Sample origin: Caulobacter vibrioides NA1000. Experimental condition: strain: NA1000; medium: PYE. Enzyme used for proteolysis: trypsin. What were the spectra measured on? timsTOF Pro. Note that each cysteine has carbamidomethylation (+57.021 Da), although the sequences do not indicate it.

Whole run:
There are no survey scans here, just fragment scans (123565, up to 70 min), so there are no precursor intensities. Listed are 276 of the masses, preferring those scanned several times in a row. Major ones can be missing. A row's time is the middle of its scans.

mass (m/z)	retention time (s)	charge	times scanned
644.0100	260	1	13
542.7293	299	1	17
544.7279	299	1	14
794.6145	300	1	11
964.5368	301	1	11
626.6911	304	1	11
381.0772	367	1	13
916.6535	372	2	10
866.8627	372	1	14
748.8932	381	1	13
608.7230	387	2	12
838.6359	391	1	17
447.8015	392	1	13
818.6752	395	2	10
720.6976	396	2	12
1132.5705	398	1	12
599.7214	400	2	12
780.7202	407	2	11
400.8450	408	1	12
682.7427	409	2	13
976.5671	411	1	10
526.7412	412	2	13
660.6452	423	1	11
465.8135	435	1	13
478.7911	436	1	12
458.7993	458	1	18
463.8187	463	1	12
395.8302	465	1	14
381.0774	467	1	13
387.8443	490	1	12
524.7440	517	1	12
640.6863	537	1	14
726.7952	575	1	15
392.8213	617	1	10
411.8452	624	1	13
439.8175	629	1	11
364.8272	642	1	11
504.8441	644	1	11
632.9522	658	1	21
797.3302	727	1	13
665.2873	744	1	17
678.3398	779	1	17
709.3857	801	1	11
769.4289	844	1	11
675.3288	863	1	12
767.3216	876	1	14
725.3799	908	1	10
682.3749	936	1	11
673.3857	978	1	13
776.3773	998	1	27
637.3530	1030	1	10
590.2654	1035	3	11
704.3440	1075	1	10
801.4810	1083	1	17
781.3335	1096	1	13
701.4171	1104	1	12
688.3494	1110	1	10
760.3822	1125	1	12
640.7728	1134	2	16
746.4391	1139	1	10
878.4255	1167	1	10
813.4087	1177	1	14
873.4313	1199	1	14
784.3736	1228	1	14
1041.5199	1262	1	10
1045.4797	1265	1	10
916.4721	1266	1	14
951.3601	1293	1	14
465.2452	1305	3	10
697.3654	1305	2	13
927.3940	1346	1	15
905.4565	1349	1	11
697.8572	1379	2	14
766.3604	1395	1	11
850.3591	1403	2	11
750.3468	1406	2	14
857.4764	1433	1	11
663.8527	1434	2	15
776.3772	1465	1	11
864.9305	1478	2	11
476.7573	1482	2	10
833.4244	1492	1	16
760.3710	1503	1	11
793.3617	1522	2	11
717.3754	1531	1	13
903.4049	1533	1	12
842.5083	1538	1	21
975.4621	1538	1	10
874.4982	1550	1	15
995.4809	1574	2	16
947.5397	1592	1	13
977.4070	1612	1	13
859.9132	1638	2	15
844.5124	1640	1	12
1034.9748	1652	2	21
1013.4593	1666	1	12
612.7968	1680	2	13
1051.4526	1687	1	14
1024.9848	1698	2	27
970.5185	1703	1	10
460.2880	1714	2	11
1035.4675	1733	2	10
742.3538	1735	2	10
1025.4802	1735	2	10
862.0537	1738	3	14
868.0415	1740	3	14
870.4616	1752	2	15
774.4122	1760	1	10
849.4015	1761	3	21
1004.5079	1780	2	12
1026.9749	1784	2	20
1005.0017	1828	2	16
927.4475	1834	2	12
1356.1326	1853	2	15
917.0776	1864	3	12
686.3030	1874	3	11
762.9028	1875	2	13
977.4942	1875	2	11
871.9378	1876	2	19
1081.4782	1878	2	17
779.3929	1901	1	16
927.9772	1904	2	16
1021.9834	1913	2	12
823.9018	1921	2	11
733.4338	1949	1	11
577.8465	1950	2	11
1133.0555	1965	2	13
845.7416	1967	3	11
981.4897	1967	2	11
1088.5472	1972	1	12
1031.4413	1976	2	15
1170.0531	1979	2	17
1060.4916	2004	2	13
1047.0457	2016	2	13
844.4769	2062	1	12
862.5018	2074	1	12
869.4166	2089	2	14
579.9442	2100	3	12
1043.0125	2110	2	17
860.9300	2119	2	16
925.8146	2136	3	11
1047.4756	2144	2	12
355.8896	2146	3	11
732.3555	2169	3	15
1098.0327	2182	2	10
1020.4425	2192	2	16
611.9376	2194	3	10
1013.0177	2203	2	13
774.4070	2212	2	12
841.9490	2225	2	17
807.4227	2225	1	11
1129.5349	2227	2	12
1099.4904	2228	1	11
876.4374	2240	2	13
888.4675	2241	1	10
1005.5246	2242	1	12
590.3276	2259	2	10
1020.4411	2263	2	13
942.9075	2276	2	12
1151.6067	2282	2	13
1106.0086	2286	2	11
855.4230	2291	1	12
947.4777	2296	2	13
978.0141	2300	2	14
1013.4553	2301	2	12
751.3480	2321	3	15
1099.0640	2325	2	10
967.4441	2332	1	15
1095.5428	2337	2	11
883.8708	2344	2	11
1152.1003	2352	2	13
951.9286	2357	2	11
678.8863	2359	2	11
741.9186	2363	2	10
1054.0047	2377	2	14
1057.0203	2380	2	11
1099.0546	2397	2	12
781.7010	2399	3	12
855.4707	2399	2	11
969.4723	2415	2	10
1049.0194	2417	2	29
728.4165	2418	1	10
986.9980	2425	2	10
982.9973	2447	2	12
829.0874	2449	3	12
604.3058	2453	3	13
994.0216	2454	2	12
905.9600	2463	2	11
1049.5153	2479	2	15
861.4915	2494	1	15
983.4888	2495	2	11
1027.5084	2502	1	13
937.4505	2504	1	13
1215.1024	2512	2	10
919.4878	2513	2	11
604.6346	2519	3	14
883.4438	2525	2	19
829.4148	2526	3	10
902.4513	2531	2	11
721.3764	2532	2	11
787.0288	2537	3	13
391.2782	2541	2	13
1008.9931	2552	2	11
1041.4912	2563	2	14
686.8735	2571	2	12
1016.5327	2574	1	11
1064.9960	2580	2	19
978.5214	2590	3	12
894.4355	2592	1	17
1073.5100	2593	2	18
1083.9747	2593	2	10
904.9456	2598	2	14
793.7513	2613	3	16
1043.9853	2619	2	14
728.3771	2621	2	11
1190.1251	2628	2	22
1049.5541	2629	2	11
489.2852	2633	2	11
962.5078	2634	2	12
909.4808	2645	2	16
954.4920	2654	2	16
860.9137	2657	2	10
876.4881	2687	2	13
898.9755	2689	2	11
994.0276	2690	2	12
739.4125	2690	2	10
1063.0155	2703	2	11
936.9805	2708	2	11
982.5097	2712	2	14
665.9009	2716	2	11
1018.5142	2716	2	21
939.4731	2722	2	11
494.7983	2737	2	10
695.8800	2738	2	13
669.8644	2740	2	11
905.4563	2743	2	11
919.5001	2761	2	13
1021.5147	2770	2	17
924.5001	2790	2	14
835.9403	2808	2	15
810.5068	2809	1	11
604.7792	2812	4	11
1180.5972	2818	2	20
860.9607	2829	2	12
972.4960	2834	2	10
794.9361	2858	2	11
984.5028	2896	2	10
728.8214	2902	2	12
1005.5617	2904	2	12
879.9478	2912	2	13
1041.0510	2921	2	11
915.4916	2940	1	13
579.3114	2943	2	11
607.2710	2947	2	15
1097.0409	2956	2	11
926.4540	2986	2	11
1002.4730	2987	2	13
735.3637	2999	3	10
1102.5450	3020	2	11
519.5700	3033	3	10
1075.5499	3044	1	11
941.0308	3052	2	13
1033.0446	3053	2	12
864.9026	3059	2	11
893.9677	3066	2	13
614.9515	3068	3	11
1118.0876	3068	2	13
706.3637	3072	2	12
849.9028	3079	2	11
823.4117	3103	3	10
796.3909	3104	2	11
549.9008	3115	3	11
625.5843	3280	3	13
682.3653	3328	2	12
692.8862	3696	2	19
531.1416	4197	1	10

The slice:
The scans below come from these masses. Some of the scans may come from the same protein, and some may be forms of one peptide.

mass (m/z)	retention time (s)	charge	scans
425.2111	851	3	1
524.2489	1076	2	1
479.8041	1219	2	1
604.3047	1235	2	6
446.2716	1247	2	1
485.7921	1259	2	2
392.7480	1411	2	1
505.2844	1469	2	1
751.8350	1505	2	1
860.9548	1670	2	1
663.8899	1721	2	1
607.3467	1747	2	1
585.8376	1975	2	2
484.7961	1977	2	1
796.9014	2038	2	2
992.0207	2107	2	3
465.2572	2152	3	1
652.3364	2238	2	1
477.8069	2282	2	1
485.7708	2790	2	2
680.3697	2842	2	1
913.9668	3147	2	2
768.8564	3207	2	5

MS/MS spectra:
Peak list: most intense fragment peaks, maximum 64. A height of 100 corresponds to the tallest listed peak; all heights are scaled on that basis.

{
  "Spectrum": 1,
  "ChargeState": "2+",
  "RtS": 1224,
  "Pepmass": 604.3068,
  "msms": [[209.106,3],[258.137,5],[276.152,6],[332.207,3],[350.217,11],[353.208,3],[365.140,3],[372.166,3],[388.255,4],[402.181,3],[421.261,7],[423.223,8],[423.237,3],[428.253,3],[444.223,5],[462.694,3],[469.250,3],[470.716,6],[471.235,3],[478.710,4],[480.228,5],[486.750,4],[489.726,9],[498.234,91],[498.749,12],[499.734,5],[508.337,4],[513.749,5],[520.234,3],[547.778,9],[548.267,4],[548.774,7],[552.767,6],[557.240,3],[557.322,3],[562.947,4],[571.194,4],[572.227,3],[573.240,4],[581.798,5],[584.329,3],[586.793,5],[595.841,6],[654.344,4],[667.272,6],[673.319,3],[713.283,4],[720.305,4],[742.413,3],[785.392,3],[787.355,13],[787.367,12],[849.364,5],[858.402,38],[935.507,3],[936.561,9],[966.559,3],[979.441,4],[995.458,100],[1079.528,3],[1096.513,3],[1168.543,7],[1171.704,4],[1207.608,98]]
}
First choice: IVHAYSNFEK
ID confidence: 99%
Protein: Transcription termination/antitermination protein NusG (nusG, A0A0H3CCY8)
Peak annotations:
y2: 276.152
b3-H2O: 332.207
b3: 350.217
internal HAY: 372.166
b4: 421.261
y3: 423.223
internal VHAY: 471.235
y8-NH3(2+): 489.726
y8(2+): 498.234
y4-NH3: 520.234
y9(2+): 547.778
b5: 584.329
b7: 785.392
y6: 787.367
y7: 858.402
y8: 995.458
precursor: 1207.608

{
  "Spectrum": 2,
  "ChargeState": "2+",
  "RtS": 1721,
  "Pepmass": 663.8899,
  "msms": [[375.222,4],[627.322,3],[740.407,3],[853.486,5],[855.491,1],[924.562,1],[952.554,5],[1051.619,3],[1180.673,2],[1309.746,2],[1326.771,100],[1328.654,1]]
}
First choice: RVQAGDLLVVEK
ID confidence: 99%
Protein: Large ribosomal subunit protein bL21 (rplU, Q9ABB2)
Peak annotations:
y3: 375.222
b6: 627.322
b7: 740.407
b8: 853.486
y8-NH3: 855.491
a9: 924.562
b9: 952.554
b10: 1051.619
b11: 1180.673
precursor: 1326.771

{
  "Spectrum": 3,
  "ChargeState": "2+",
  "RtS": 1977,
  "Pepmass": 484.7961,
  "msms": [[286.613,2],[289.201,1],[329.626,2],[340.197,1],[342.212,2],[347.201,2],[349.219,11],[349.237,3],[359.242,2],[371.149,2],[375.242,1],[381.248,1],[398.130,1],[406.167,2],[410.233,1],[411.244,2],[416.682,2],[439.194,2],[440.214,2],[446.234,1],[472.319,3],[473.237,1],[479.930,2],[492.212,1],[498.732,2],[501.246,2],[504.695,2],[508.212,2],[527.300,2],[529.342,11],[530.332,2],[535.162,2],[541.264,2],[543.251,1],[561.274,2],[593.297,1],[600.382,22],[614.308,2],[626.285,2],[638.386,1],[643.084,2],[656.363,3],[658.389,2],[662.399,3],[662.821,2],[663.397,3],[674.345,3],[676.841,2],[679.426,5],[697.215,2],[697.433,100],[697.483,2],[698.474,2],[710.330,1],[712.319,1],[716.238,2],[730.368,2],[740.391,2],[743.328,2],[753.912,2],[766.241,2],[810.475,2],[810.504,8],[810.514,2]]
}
First choice: SAIPAGLAIR
ID confidence: 99%
Protein: Deoxyuridine 5'-triphosphate nucleotidohydrolase (dut, B8GVZ0)
Peak annotations:
y3-NH3: 342.212
y7(2+): 349.219
y3: 359.242
y4: 472.319
y5: 529.342
y6: 600.382
y7: 697.433
y8: 810.514

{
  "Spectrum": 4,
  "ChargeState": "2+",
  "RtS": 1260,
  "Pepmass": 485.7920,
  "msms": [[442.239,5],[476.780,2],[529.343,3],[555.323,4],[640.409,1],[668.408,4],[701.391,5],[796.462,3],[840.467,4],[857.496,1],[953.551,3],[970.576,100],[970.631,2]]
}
First choice: IRGDILQR
ID confidence: 99%
Protein: Large ribosomal subunit protein uL4 (rplD, B8H4D5)
Peak annotations:
b4: 442.239
precursor-H2O(2+): 476.780
y4: 529.343
b5: 555.323
a6: 640.409
b6: 668.408
y6: 701.391
b7: 796.462
y7-NH3: 840.467
y7: 857.496
precursor: 970.576

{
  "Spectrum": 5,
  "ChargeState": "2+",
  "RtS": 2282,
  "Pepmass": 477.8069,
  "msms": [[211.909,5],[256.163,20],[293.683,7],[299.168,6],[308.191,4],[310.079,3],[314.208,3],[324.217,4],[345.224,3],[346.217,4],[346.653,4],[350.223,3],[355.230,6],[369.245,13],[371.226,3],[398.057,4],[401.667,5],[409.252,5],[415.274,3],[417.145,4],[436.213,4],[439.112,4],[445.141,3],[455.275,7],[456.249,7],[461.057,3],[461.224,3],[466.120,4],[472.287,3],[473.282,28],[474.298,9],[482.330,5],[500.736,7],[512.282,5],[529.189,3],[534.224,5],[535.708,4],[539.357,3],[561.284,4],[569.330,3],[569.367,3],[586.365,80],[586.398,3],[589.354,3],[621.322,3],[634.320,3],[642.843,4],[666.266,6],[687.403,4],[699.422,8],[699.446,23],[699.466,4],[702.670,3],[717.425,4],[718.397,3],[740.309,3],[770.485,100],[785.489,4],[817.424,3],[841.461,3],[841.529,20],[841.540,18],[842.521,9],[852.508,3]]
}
First choice: LAALIQIGR
ID confidence: 99%
Protein: Hydroxymethylglutaryl-CoA lyase (CCNA_00500, A0A0H3C5J6)
Peak annotations:
b3: 256.163
y5(2+): 293.683
internal QIG: 299.168
y3: 345.224
y6(2+): 350.223
internal LIQ: 355.230
b4: 369.245
y4-NH3: 456.249
y4: 473.282
b5: 482.330
y5-NH3: 569.330
y5: 586.365
y6: 699.446
y7: 770.485
y8: 841.529

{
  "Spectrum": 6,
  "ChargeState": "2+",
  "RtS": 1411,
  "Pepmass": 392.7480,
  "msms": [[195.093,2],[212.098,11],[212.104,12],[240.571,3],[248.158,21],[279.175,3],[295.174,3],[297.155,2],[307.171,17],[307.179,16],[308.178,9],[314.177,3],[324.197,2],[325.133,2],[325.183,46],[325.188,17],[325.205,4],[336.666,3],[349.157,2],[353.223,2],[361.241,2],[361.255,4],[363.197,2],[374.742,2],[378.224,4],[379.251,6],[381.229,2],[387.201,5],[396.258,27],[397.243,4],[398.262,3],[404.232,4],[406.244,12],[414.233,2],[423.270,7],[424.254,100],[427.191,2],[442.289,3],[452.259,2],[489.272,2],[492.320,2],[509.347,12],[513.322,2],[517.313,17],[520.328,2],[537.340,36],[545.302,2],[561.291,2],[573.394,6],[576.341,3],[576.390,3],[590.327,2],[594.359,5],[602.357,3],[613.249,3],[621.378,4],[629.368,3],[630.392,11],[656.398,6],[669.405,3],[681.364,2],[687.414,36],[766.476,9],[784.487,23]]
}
First choice: QT[-18.0106]LVLTK
ID confidence: 65%
Protein: Large ribosomal subunit protein uL4 (rplD, B8H4D5), if the peptide is right
Peak annotations:
b2: 212.104
y2: 248.158
b3-H2O: 307.179
b3: 325.188
y3: 361.241
a4: 396.258
b4-H2O: 406.244
b4: 424.254
a5: 509.347
b5: 537.340
y5: 573.394
precursor: 784.487

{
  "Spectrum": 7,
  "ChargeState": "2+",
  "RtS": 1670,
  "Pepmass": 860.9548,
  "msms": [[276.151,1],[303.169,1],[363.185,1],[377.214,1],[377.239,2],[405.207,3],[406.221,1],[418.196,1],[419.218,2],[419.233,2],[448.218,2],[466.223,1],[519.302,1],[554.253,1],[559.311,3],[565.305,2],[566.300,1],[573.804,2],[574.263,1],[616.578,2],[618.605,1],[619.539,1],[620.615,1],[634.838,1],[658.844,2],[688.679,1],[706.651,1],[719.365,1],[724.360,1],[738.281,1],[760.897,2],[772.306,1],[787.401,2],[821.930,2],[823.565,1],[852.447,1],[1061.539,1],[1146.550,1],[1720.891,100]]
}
First choice: VTGFLGSGSKPMPVSEK
ID confidence: 90%
Protein: Transcription termination/antitermination protein NusG (nusG, A0A0H3CCY8)
Peak annotations:
y2: 276.151
y3: 363.185
a4: 377.214
b4: 405.207
y5: 559.311
y11(2+): 573.804
y13(2+): 658.844
b8: 719.365
y15(2+): 760.897
y7: 787.401
precursor-NH3(2+): 852.447
precursor: 1720.891

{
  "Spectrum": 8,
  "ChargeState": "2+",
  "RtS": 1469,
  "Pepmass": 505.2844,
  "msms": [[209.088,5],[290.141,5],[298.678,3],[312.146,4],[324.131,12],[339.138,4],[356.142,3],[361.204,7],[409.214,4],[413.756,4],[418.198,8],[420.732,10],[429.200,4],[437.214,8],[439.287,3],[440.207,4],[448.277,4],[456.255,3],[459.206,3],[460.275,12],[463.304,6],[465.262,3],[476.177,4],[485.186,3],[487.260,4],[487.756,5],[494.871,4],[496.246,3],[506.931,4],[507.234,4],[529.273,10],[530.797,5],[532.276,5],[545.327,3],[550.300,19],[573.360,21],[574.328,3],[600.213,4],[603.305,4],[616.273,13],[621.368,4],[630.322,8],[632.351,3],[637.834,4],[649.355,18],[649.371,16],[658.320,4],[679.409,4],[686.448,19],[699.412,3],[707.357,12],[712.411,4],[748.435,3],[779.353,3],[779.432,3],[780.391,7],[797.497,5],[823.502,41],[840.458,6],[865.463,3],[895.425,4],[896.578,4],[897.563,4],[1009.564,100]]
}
First choice: DAHLIVVDK
ID confidence: 99%
Protein: Pseudouridine synthase (CCNA_00485, A0A0H3C4T0)
Peak annotations:
b3: 324.131
y3: 361.204
b4: 437.214
y4: 460.275
internal HLIV: 463.304
b5: 550.300
y5: 573.360
a6: 621.368
b6: 649.371
y6: 686.448
b7: 748.435
y7: 823.502
precursor: 1009.564

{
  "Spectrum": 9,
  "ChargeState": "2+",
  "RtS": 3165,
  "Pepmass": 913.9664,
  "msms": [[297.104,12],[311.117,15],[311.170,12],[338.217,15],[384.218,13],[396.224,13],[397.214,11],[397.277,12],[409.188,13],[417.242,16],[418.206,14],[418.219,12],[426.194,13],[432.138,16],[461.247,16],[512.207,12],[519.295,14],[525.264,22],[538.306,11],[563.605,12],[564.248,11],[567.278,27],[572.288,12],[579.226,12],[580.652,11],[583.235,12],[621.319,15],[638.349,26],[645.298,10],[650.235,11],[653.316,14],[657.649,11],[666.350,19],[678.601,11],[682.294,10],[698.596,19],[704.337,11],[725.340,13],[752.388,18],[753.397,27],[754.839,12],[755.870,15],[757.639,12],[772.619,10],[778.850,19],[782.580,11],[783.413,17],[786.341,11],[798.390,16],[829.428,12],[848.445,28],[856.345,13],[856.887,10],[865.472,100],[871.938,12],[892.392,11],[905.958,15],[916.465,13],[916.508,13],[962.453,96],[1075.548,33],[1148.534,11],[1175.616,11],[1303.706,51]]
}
First choice: NIPNVDVLPNAGLNVYD
ID confidence: 80%
Protein: Large ribosomal subunit protein uL4 (rplD, B8H4D5), if the peptide is right
Peak annotations:
y2: 297.104
internal PNV: 311.170
internal GLNV: 384.218
internal LPNA: 396.224
internal PNVD: 426.194
internal PNVDV: 525.264
b5: 538.306
internal PNVDVL: 638.349
b6: 653.316
b7: 752.388
b8-NH3: 848.445
b8: 865.472
y9: 962.453
y10: 1075.548

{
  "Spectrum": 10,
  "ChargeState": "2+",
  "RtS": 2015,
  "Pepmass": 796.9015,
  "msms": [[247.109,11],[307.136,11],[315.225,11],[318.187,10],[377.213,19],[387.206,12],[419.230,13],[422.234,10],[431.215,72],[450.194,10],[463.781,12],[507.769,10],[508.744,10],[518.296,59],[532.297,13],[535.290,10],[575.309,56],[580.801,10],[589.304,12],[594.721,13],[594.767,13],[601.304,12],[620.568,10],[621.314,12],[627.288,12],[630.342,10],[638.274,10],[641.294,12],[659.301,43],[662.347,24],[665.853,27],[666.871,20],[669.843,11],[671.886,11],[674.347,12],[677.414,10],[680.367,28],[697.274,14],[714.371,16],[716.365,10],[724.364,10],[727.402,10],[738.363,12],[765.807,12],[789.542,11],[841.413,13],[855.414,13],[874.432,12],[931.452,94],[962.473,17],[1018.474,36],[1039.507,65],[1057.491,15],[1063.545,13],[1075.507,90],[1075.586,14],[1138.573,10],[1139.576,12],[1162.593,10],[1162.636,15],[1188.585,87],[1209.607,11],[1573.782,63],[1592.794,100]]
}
First choice: VTGFLGSGSKPMPVSE
ID confidence: 90%
Protein: Transcription termination/antitermination protein NusG (nusG, A0A0H3CCY8)
Peak annotations:
b4-H2O: 387.206
internal TGFL: 419.230
y4: 431.215
b11-NH3(2+): 507.769
b5: 518.296
b6: 575.309
b13-H2O(2+): 621.314
y6-H2O: 641.294
y6: 659.301
b7: 662.347
b15-H2O(2+): 714.371
y15-H2O(2+): 738.363
y8: 874.432
y9: 931.452
y10: 1018.474
y11-H2O: 1057.491
y11: 1075.507
b12: 1162.593
y12: 1188.585
precursor: 1592.794

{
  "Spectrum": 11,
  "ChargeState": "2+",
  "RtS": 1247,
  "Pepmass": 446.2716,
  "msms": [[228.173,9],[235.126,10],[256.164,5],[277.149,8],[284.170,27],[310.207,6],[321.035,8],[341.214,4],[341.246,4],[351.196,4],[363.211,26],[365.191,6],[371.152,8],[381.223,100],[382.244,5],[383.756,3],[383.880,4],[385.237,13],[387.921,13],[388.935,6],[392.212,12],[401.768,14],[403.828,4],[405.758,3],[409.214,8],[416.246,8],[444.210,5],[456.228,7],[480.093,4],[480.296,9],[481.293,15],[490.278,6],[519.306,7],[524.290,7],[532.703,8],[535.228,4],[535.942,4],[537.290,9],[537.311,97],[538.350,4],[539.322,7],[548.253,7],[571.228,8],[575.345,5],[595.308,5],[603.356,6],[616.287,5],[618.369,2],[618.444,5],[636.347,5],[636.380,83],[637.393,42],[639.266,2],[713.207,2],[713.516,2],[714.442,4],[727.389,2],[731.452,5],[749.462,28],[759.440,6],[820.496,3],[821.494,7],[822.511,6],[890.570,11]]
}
First choice: AALVGVPHK
ID confidence: 99%
Protein: 3-methylmercaptopropionyl-CoA ligase (CCNA_01382, A0A0H3C6D9)
Peak annotations:
a3: 228.173
b3: 256.164
y2: 284.170
internal ALVG: 341.214
y3-H2O: 363.211
y3: 381.223
y5: 537.311
y6: 636.380
y7: 749.462
y8: 820.496

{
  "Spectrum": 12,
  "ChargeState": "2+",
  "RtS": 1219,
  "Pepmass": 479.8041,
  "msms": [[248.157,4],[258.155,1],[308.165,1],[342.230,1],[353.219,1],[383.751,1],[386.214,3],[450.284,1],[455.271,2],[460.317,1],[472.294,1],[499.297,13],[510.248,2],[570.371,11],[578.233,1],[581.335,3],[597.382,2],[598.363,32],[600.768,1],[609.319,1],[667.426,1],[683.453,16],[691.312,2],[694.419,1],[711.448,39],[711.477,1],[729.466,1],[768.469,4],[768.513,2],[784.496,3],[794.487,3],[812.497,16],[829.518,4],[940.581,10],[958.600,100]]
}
First choice: RQTLVLTK
ID confidence: 98%
Protein: Large ribosomal subunit protein uL4 (rplD, B8H4D5)
Peak annotations:
y2: 248.157
b3: 386.214
y4: 460.317
b4: 499.297
a5: 570.371
b5-NH3: 581.335
b5: 598.363
a6: 683.453
b6-NH3: 694.419
b6: 711.448
y7-H2O: 784.496
b7-H2O: 794.487
b7: 812.497
precursor: 958.600

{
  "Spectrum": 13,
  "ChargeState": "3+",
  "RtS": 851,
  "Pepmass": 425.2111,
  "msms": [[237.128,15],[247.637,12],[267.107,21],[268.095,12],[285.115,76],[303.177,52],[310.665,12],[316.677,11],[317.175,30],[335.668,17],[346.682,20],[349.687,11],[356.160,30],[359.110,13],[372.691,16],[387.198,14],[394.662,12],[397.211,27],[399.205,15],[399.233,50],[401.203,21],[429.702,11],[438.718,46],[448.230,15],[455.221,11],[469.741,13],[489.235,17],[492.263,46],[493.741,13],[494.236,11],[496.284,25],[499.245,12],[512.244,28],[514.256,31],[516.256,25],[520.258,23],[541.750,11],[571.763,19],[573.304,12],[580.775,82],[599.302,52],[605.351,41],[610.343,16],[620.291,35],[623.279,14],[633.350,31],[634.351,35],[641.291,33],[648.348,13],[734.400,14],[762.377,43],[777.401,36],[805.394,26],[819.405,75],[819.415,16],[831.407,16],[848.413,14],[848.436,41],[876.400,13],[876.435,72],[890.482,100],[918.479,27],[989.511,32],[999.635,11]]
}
First choice: LERPHEGVAHE
ID confidence: 99%
Protein: 2-polyprenyl-6-methoxyphenol hydroxylase (CCNA_00106, A0A0H3C4H9)
Peak annotations:
y2-H2O: 267.107
y2: 285.115
b5(2+): 317.175
y3: 356.160
b6-H2O(2+): 372.691
b3: 399.233
b7-H2O(2+): 401.203
y4: 455.221
y5-H2O: 494.236
b4: 496.284
y5: 512.244
y9(2+): 516.256
internal ERPH: 520.258
y10-H2O(2+): 571.763
y10(2+): 580.775
a5: 605.351
y6-H2O: 623.279
b5: 633.350
y6: 641.291
b6: 762.377
b7: 819.415
a8: 890.482
b8: 918.479
b9: 989.511

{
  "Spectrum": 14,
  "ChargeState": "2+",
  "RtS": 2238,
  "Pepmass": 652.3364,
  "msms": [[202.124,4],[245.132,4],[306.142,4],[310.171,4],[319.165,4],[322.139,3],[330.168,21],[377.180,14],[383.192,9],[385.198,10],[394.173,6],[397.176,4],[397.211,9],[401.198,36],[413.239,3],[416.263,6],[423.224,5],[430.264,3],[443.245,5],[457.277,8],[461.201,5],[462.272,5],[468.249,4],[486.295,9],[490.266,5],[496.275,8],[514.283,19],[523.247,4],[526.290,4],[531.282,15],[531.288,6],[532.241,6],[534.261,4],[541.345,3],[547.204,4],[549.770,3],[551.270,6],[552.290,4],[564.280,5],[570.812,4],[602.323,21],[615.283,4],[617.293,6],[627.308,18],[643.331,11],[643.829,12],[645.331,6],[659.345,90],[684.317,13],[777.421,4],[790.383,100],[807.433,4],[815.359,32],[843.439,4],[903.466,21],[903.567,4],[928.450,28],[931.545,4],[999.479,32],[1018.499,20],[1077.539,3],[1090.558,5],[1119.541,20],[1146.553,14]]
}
First choice: ALTDIMGADQLR
ID confidence: 99%
Protein: PhoH-like protein (phoH, A0A0H3C556)
Peak annotations:
internal IM: 245.132
b4-H2O: 383.192
b4: 401.198
y3: 416.263
internal LTDI: 443.245
internal TDIM: 461.201
b5-H2O: 496.275
b5: 514.283
y4: 531.288
y10-H2O(2+): 551.270
y5: 602.323
b6-H2O: 627.308
precursor-H2O(2+): 643.331
precursor-NH3(2+): 643.829
b6: 645.331
y6: 659.345
y7: 790.383
y8: 903.466
y9: 1018.499
y10: 1119.541

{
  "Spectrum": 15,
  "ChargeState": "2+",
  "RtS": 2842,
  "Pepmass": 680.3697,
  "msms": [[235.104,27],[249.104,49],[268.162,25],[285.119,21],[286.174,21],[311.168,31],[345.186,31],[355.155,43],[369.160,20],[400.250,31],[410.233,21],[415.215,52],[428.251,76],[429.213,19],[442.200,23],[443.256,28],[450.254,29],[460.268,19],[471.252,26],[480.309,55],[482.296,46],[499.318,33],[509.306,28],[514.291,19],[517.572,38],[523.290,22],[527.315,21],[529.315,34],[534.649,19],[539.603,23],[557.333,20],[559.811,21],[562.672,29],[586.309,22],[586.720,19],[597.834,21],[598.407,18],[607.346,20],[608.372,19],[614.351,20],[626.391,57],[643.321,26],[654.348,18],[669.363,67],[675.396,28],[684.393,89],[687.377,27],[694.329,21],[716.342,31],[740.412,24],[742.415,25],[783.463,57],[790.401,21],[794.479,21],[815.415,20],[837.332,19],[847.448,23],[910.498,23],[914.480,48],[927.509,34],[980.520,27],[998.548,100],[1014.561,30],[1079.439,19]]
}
First choice: AGSLVVVDSVALTE
ID confidence: 90%
Protein: Large ribosomal subunit protein uL4 (rplD, B8H4D5)
Peak annotations:
y2: 249.104
internal ALT-H2O: 268.162
internal ALT: 286.174
b4-H2O: 311.168
b5-H2O: 410.233
y4-H2O: 415.215
b5: 428.251
a6: 499.318
b6-H2O: 509.306
y5-H2O: 514.291
b6: 527.315
b7-H2O: 608.372
b7: 626.391
y7-H2O: 716.342
y8-H2O: 815.415
y9-H2O: 914.480
b10: 927.509
b11: 998.548

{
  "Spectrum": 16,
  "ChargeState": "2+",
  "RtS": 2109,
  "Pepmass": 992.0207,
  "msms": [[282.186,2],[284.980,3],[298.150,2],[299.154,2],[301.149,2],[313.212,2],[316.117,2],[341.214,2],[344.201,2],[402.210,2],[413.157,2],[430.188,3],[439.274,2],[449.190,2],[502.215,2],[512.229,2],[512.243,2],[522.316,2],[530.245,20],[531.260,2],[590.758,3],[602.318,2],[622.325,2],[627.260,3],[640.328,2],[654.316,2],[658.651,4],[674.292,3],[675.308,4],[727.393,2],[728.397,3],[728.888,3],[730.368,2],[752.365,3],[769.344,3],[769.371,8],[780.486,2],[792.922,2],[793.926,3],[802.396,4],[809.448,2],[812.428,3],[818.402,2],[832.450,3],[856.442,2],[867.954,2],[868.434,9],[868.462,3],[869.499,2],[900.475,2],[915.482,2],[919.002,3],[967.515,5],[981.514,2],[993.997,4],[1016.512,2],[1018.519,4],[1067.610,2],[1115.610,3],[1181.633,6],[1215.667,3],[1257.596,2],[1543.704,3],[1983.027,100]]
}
First choice: TLGEEPAAVVTLKPGAEATE
ID confidence: 99%
Protein: 3-methylmercaptopropionyl-CoA ligase (CCNA_01382, A0A0H3C6D9)
Peak annotations:
y4: 449.190
y5-H2O: 502.215
b5-H2O: 512.229
b5: 530.245
y7: 674.292
y15(2+): 727.393
b8: 769.371
y8: 802.396
b17(2+): 832.450
y17(2+): 856.442
b18(2+): 867.954
b9: 868.434
b18(2+) 13C: 868.462
y9: 915.482
b10: 967.515
y10: 1016.512
y11: 1115.610
b12: 1181.633
precursor: 1983.027

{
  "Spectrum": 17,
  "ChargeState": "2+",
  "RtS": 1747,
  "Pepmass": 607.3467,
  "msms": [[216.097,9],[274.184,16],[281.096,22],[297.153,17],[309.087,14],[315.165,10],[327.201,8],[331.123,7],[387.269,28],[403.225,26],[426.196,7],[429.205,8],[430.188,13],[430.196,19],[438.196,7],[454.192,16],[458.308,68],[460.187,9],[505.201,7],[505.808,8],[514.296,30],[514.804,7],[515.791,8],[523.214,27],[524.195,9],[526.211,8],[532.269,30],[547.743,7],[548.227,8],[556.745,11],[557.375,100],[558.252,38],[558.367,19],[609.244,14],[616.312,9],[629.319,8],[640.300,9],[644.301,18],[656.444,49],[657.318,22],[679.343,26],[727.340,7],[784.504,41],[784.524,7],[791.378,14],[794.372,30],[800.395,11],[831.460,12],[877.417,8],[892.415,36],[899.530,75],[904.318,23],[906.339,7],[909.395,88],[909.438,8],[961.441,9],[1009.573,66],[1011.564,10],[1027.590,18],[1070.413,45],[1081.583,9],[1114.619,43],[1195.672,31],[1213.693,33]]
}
First choice: VSQDQVVAIVR
ID confidence: 99%
Protein: Hydroxymethylglutaryl-CoA lyase (CCNA_00500, A0A0H3C5J6)
Peak annotations:
internal SQ: 216.097
y2: 274.184
b3-H2O: 297.153
b3: 315.165
internal QVV: 327.201
internal SQD: 331.123
y3: 387.269
b4: 430.196
y4: 458.308
y9(2+): 514.296
y5: 557.375
b5: 558.252
b6-NH3: 640.300
y6: 656.444
b6: 657.318
y7: 784.504
y8: 899.530
y9-H2O: 1009.573
y9: 1027.590
y10: 1114.619
precursor: 1213.693

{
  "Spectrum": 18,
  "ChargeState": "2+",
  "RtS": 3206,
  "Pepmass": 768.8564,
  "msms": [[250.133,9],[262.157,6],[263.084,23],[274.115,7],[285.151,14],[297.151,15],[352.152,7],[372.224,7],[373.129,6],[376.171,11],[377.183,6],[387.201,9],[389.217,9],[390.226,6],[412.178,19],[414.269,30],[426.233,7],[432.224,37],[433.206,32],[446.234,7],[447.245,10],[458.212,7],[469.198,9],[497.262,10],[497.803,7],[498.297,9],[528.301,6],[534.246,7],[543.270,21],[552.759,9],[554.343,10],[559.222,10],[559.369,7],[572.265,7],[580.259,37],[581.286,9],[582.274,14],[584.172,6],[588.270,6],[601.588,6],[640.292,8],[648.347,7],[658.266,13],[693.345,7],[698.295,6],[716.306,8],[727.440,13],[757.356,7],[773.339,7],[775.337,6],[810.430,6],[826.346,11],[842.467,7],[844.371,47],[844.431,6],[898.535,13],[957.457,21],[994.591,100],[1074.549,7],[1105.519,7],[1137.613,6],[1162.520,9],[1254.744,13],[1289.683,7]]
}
First choice: AGSVDLDDAIFGIDE
ID confidence: 90%
Protein: Large ribosomal subunit protein uL4 (rplD, B8H4D5)
Peak annotations:
y2: 263.084
b4-H2O: 297.151
y3: 376.171
internal AIFG: 389.217
b5-H2O: 412.178
internal FGID: 433.206
b6: 543.270
y5: 580.259
b7-H2O: 640.292
y6: 693.345
b8: 773.339
b9-H2O: 826.346
b9: 844.371
b10: 957.457

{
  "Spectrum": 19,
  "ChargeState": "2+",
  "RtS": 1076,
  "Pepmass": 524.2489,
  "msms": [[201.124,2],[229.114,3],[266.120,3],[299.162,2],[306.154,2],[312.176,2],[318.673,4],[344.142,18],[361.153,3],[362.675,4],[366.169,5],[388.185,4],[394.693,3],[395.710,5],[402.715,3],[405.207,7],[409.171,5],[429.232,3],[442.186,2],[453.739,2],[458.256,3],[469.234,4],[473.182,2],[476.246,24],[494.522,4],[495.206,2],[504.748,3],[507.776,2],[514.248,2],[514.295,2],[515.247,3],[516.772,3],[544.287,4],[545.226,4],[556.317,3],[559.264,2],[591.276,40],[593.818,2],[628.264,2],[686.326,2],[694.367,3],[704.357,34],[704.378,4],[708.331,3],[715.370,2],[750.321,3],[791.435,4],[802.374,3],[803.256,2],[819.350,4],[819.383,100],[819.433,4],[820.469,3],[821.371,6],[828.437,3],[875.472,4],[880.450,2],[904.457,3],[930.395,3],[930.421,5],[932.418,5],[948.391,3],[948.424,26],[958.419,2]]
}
First choice: VEDLDATER
ID confidence: 99%
Protein: Deoxyuridine 5'-triphosphate nucleotidohydrolase (dut, B8GVZ0)
Peak annotations:
a2: 201.124
b3: 344.142
y3-NH3: 388.185
y3: 405.207
y4: 476.246
precursor-H2O(2+): 515.247
y5: 591.276
y6: 704.357
y7: 819.383
y8-H2O: 930.421
y8: 948.424

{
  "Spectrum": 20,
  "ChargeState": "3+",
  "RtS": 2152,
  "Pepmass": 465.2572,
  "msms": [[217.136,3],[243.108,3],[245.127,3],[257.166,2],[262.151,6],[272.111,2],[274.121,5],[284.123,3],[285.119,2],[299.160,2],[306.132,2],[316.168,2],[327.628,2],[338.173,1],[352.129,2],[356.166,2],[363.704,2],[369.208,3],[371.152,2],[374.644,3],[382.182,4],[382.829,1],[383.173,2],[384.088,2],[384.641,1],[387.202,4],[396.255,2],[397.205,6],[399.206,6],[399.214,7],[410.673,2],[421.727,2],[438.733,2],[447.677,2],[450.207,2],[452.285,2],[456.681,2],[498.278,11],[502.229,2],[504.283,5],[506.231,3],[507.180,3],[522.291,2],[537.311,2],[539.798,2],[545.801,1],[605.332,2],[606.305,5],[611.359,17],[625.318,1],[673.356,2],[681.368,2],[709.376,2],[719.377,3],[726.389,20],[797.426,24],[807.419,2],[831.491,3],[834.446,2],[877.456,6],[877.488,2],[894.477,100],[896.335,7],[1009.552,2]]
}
First choice: IMAALPADLVHSR
ID confidence: 99%
Protein: Hydroxymethylglutaryl-CoA lyase (CCNA_00500, A0A0H3C5J6)
Peak annotations:
a2: 217.136
b2: 245.127
y2: 262.151
internal MAA: 274.121
internal PAD: 284.123
b3: 316.168
y6(2+): 363.704
y3-NH3: 382.182
b4: 387.202
internal LPAD: 397.205
y3: 399.214
y8-H2O(2+): 438.733
y4: 498.278
y9(2+): 504.283
y10(2+): 539.798
y5: 611.359
y6: 726.389
y7: 797.426
y8-NH3: 877.456
y8: 894.477

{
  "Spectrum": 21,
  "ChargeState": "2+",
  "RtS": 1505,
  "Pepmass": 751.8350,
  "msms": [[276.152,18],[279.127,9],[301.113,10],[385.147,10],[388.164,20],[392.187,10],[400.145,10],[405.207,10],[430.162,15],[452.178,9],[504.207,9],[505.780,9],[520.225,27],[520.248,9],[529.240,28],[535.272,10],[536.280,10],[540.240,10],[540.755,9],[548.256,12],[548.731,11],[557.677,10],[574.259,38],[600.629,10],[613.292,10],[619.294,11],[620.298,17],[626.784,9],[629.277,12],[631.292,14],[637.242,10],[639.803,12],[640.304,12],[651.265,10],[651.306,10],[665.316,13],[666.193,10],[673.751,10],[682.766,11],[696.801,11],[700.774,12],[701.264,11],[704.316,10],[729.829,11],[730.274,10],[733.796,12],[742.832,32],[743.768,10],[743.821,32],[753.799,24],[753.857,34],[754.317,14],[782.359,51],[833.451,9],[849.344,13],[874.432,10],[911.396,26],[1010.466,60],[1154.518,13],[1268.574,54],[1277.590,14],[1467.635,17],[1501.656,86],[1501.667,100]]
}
First choice: SFNGSVEYVDEEK
ID confidence: 99%
Protein: Transcription termination/antitermination protein NusG (nusG, A0A0H3CCY8)
Peak annotations:
y2: 276.152
b4-H2O: 388.164
y4: 520.225
y9-H2O(2+): 540.240
b6-H2O: 574.259
y5: 619.294
precursor-H2O(2+): 742.832
y6: 782.359
y7: 911.396
y8: 1010.466
y10: 1154.518
y11: 1268.574

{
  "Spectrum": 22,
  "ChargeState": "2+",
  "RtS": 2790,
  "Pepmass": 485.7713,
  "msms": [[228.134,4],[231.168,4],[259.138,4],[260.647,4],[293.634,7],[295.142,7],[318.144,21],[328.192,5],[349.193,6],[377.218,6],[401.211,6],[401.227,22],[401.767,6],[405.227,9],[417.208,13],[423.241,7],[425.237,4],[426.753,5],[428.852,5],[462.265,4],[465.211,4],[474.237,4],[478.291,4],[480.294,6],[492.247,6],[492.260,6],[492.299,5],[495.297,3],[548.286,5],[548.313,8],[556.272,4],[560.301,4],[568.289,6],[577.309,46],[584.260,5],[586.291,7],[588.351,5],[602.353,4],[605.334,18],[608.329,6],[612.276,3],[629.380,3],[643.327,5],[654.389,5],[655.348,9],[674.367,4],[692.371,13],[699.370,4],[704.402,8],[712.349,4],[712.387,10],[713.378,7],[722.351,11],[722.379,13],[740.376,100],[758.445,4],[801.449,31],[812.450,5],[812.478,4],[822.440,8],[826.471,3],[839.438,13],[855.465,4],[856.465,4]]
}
First choice: KFFPGYVL
ID confidence: 90%
Protein: Transcription termination/antitermination protein NusG (nusG, A0A0H3CCY8)
Peak annotations:
y2: 231.168
b2-NH3: 259.138
b4(2+): 260.647
internal PGY: 318.144
b3-H2O: 405.227
internal PGYV: 417.208
b3: 423.241
internal FPGY: 465.211
y5: 548.313
b5: 577.309
b6-H2O: 722.379
b6: 740.376
b7: 839.438

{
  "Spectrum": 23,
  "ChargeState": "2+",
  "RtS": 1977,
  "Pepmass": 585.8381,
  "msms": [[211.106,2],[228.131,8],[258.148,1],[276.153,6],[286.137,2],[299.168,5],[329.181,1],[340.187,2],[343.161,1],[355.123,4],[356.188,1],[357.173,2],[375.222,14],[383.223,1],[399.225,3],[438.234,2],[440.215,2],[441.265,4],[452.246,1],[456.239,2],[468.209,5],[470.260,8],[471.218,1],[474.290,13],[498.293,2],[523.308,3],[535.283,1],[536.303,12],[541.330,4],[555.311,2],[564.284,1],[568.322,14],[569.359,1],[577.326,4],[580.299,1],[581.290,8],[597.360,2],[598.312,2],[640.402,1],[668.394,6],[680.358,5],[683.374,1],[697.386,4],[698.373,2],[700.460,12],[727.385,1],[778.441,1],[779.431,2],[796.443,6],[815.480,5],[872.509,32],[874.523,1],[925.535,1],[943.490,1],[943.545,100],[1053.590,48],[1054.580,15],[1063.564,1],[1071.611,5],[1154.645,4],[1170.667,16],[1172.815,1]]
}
Relative to scan 2, this peptide measures about 156.10 Da lighter. Shared peaks include that scan's y3. Shifted by that mass: that scan's b6 to 471.218 (b5 here), b8 to 697.386 (b7 here), b9 to 796.443 (b8 here).
First choice: VQAGDLLVVEK
ID confidence: 99%
Protein: Large ribosomal subunit protein bL21 (rplU, Q9ABB2)
Peak annotations:
b2-NH3: 211.106
b2: 228.131
y2-H2O: 258.148
y2: 276.153
internal GDL: 286.137
b3: 299.168
b4: 356.188
internal AGDL: 357.173
y3: 375.222
internal GDLL: 399.225
b5: 471.218
y4: 474.290
y10(2+): 536.303
y5-H2O: 569.359
precursor-NH3(2+): 577.326
b7-NH3: 680.358
b7: 697.386
y6: 700.460
b8-H2O: 778.441
b8-NH3: 779.431
b8: 796.443
y7: 815.480
y8: 872.509
y9-H2O: 925.535
y9: 943.545
y10-H2O: 1053.590
y10-NH3: 1054.580
y10: 1071.611
precursor: 1170.667

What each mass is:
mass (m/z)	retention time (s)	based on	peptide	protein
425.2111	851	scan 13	LERPHEGVAHE	2-polyprenyl-6-methoxyphenol hydroxylase (A0A0H3C4H9)
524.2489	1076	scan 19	VEDLDATER	dut
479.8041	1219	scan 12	RQTLVLTK	rplD
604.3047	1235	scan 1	IVHAYSNFEK	nusG
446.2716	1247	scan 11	AALVGVPHK	3-methylmercaptopropionyl-CoA ligase (A0A0H3C6D9)
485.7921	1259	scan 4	IRGDILQR	rplD
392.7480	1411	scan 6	QT[-18.0106]LVLTK (uncertain)	rplD, if the peptide is right
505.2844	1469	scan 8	DAHLIVVDK	Pseudouridine synthase (A0A0H3C4T0)
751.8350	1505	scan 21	SFNGSVEYVDEEK	nusG
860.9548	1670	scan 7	VTGFLGSGSKPMPVSEK	nusG
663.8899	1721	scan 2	RVQAGDLLVVEK	rplU
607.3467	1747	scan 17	VSQDQVVAIVR	Hydroxymethylglutaryl-CoA lyase (A0A0H3C5J6)
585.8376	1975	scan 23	VQAGDLLVVEK	rplU
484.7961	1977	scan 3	SAIPAGLAIR	dut
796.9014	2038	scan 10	VTGFLGSGSKPMPVSE	nusG
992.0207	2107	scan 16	TLGEEPAAVVTLKPGAEATE	3-methylmercaptopropionyl-CoA ligase (A0A0H3C6D9)
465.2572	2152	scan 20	IMAALPADLVHSR	Hydroxymethylglutaryl-CoA lyase (A0A0H3C5J6)
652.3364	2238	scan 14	ALTDIMGADQLR	phoH
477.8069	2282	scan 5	LAALIQIGR	Hydroxymethylglutaryl-CoA lyase (A0A0H3C5J6)
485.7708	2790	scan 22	KFFPGYVL	nusG
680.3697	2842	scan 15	AGSLVVVDSVALTE	rplD
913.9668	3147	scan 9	NIPNVDVLPNAGLNVYD (uncertain)	rplD, if the peptide is right
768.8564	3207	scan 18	AGSVDLDDAIFGIDE	rplD

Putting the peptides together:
- Scans 1, 7, 10, 21 and 22: 5 peptides of Transcription termination/antitermination protein NusG (nusG, A0A0H3CCY8). These scans cover residues 15-24, 67-74, 93-109 and 146-158 of its 185 residues.
- Scans 2 and 23: 2 peptides of Large ribosomal subunit protein bL21 (rplU, Q9ABB2). These scans cover residues 13-24 of its 171 residues.
- Scans 3 and 19: 2 peptides of Deoxyuridine 5'-triphosphate nucleotidohydrolase (dut, B8GVZ0). These scans cover residues 2-11 and 137-145 of its 155 residues.
- Scans 4, 12, 15 and 18: 4 peptides of Large ribosomal subunit protein uL4 (rplD, B8H4D5). These scans cover residues 13-35, 120-133 and 189-196 of its 212 residues. Scans 6 and 9 may belong here too.
- Scans 5, 17 and 20: 3 peptides of Hydroxymethylglutaryl-CoA lyase (CCNA_00500, A0A0H3C5J6). These scans cover residues 63-75, 153-163 and 269-277 of its 299 residues.
- Scans 11 and 16: 2 peptides of 3-methylmercaptopropionyl-CoA ligase (CCNA_01382, A0A0H3C6D9). These scans cover residues 508-536 of its 583 residues.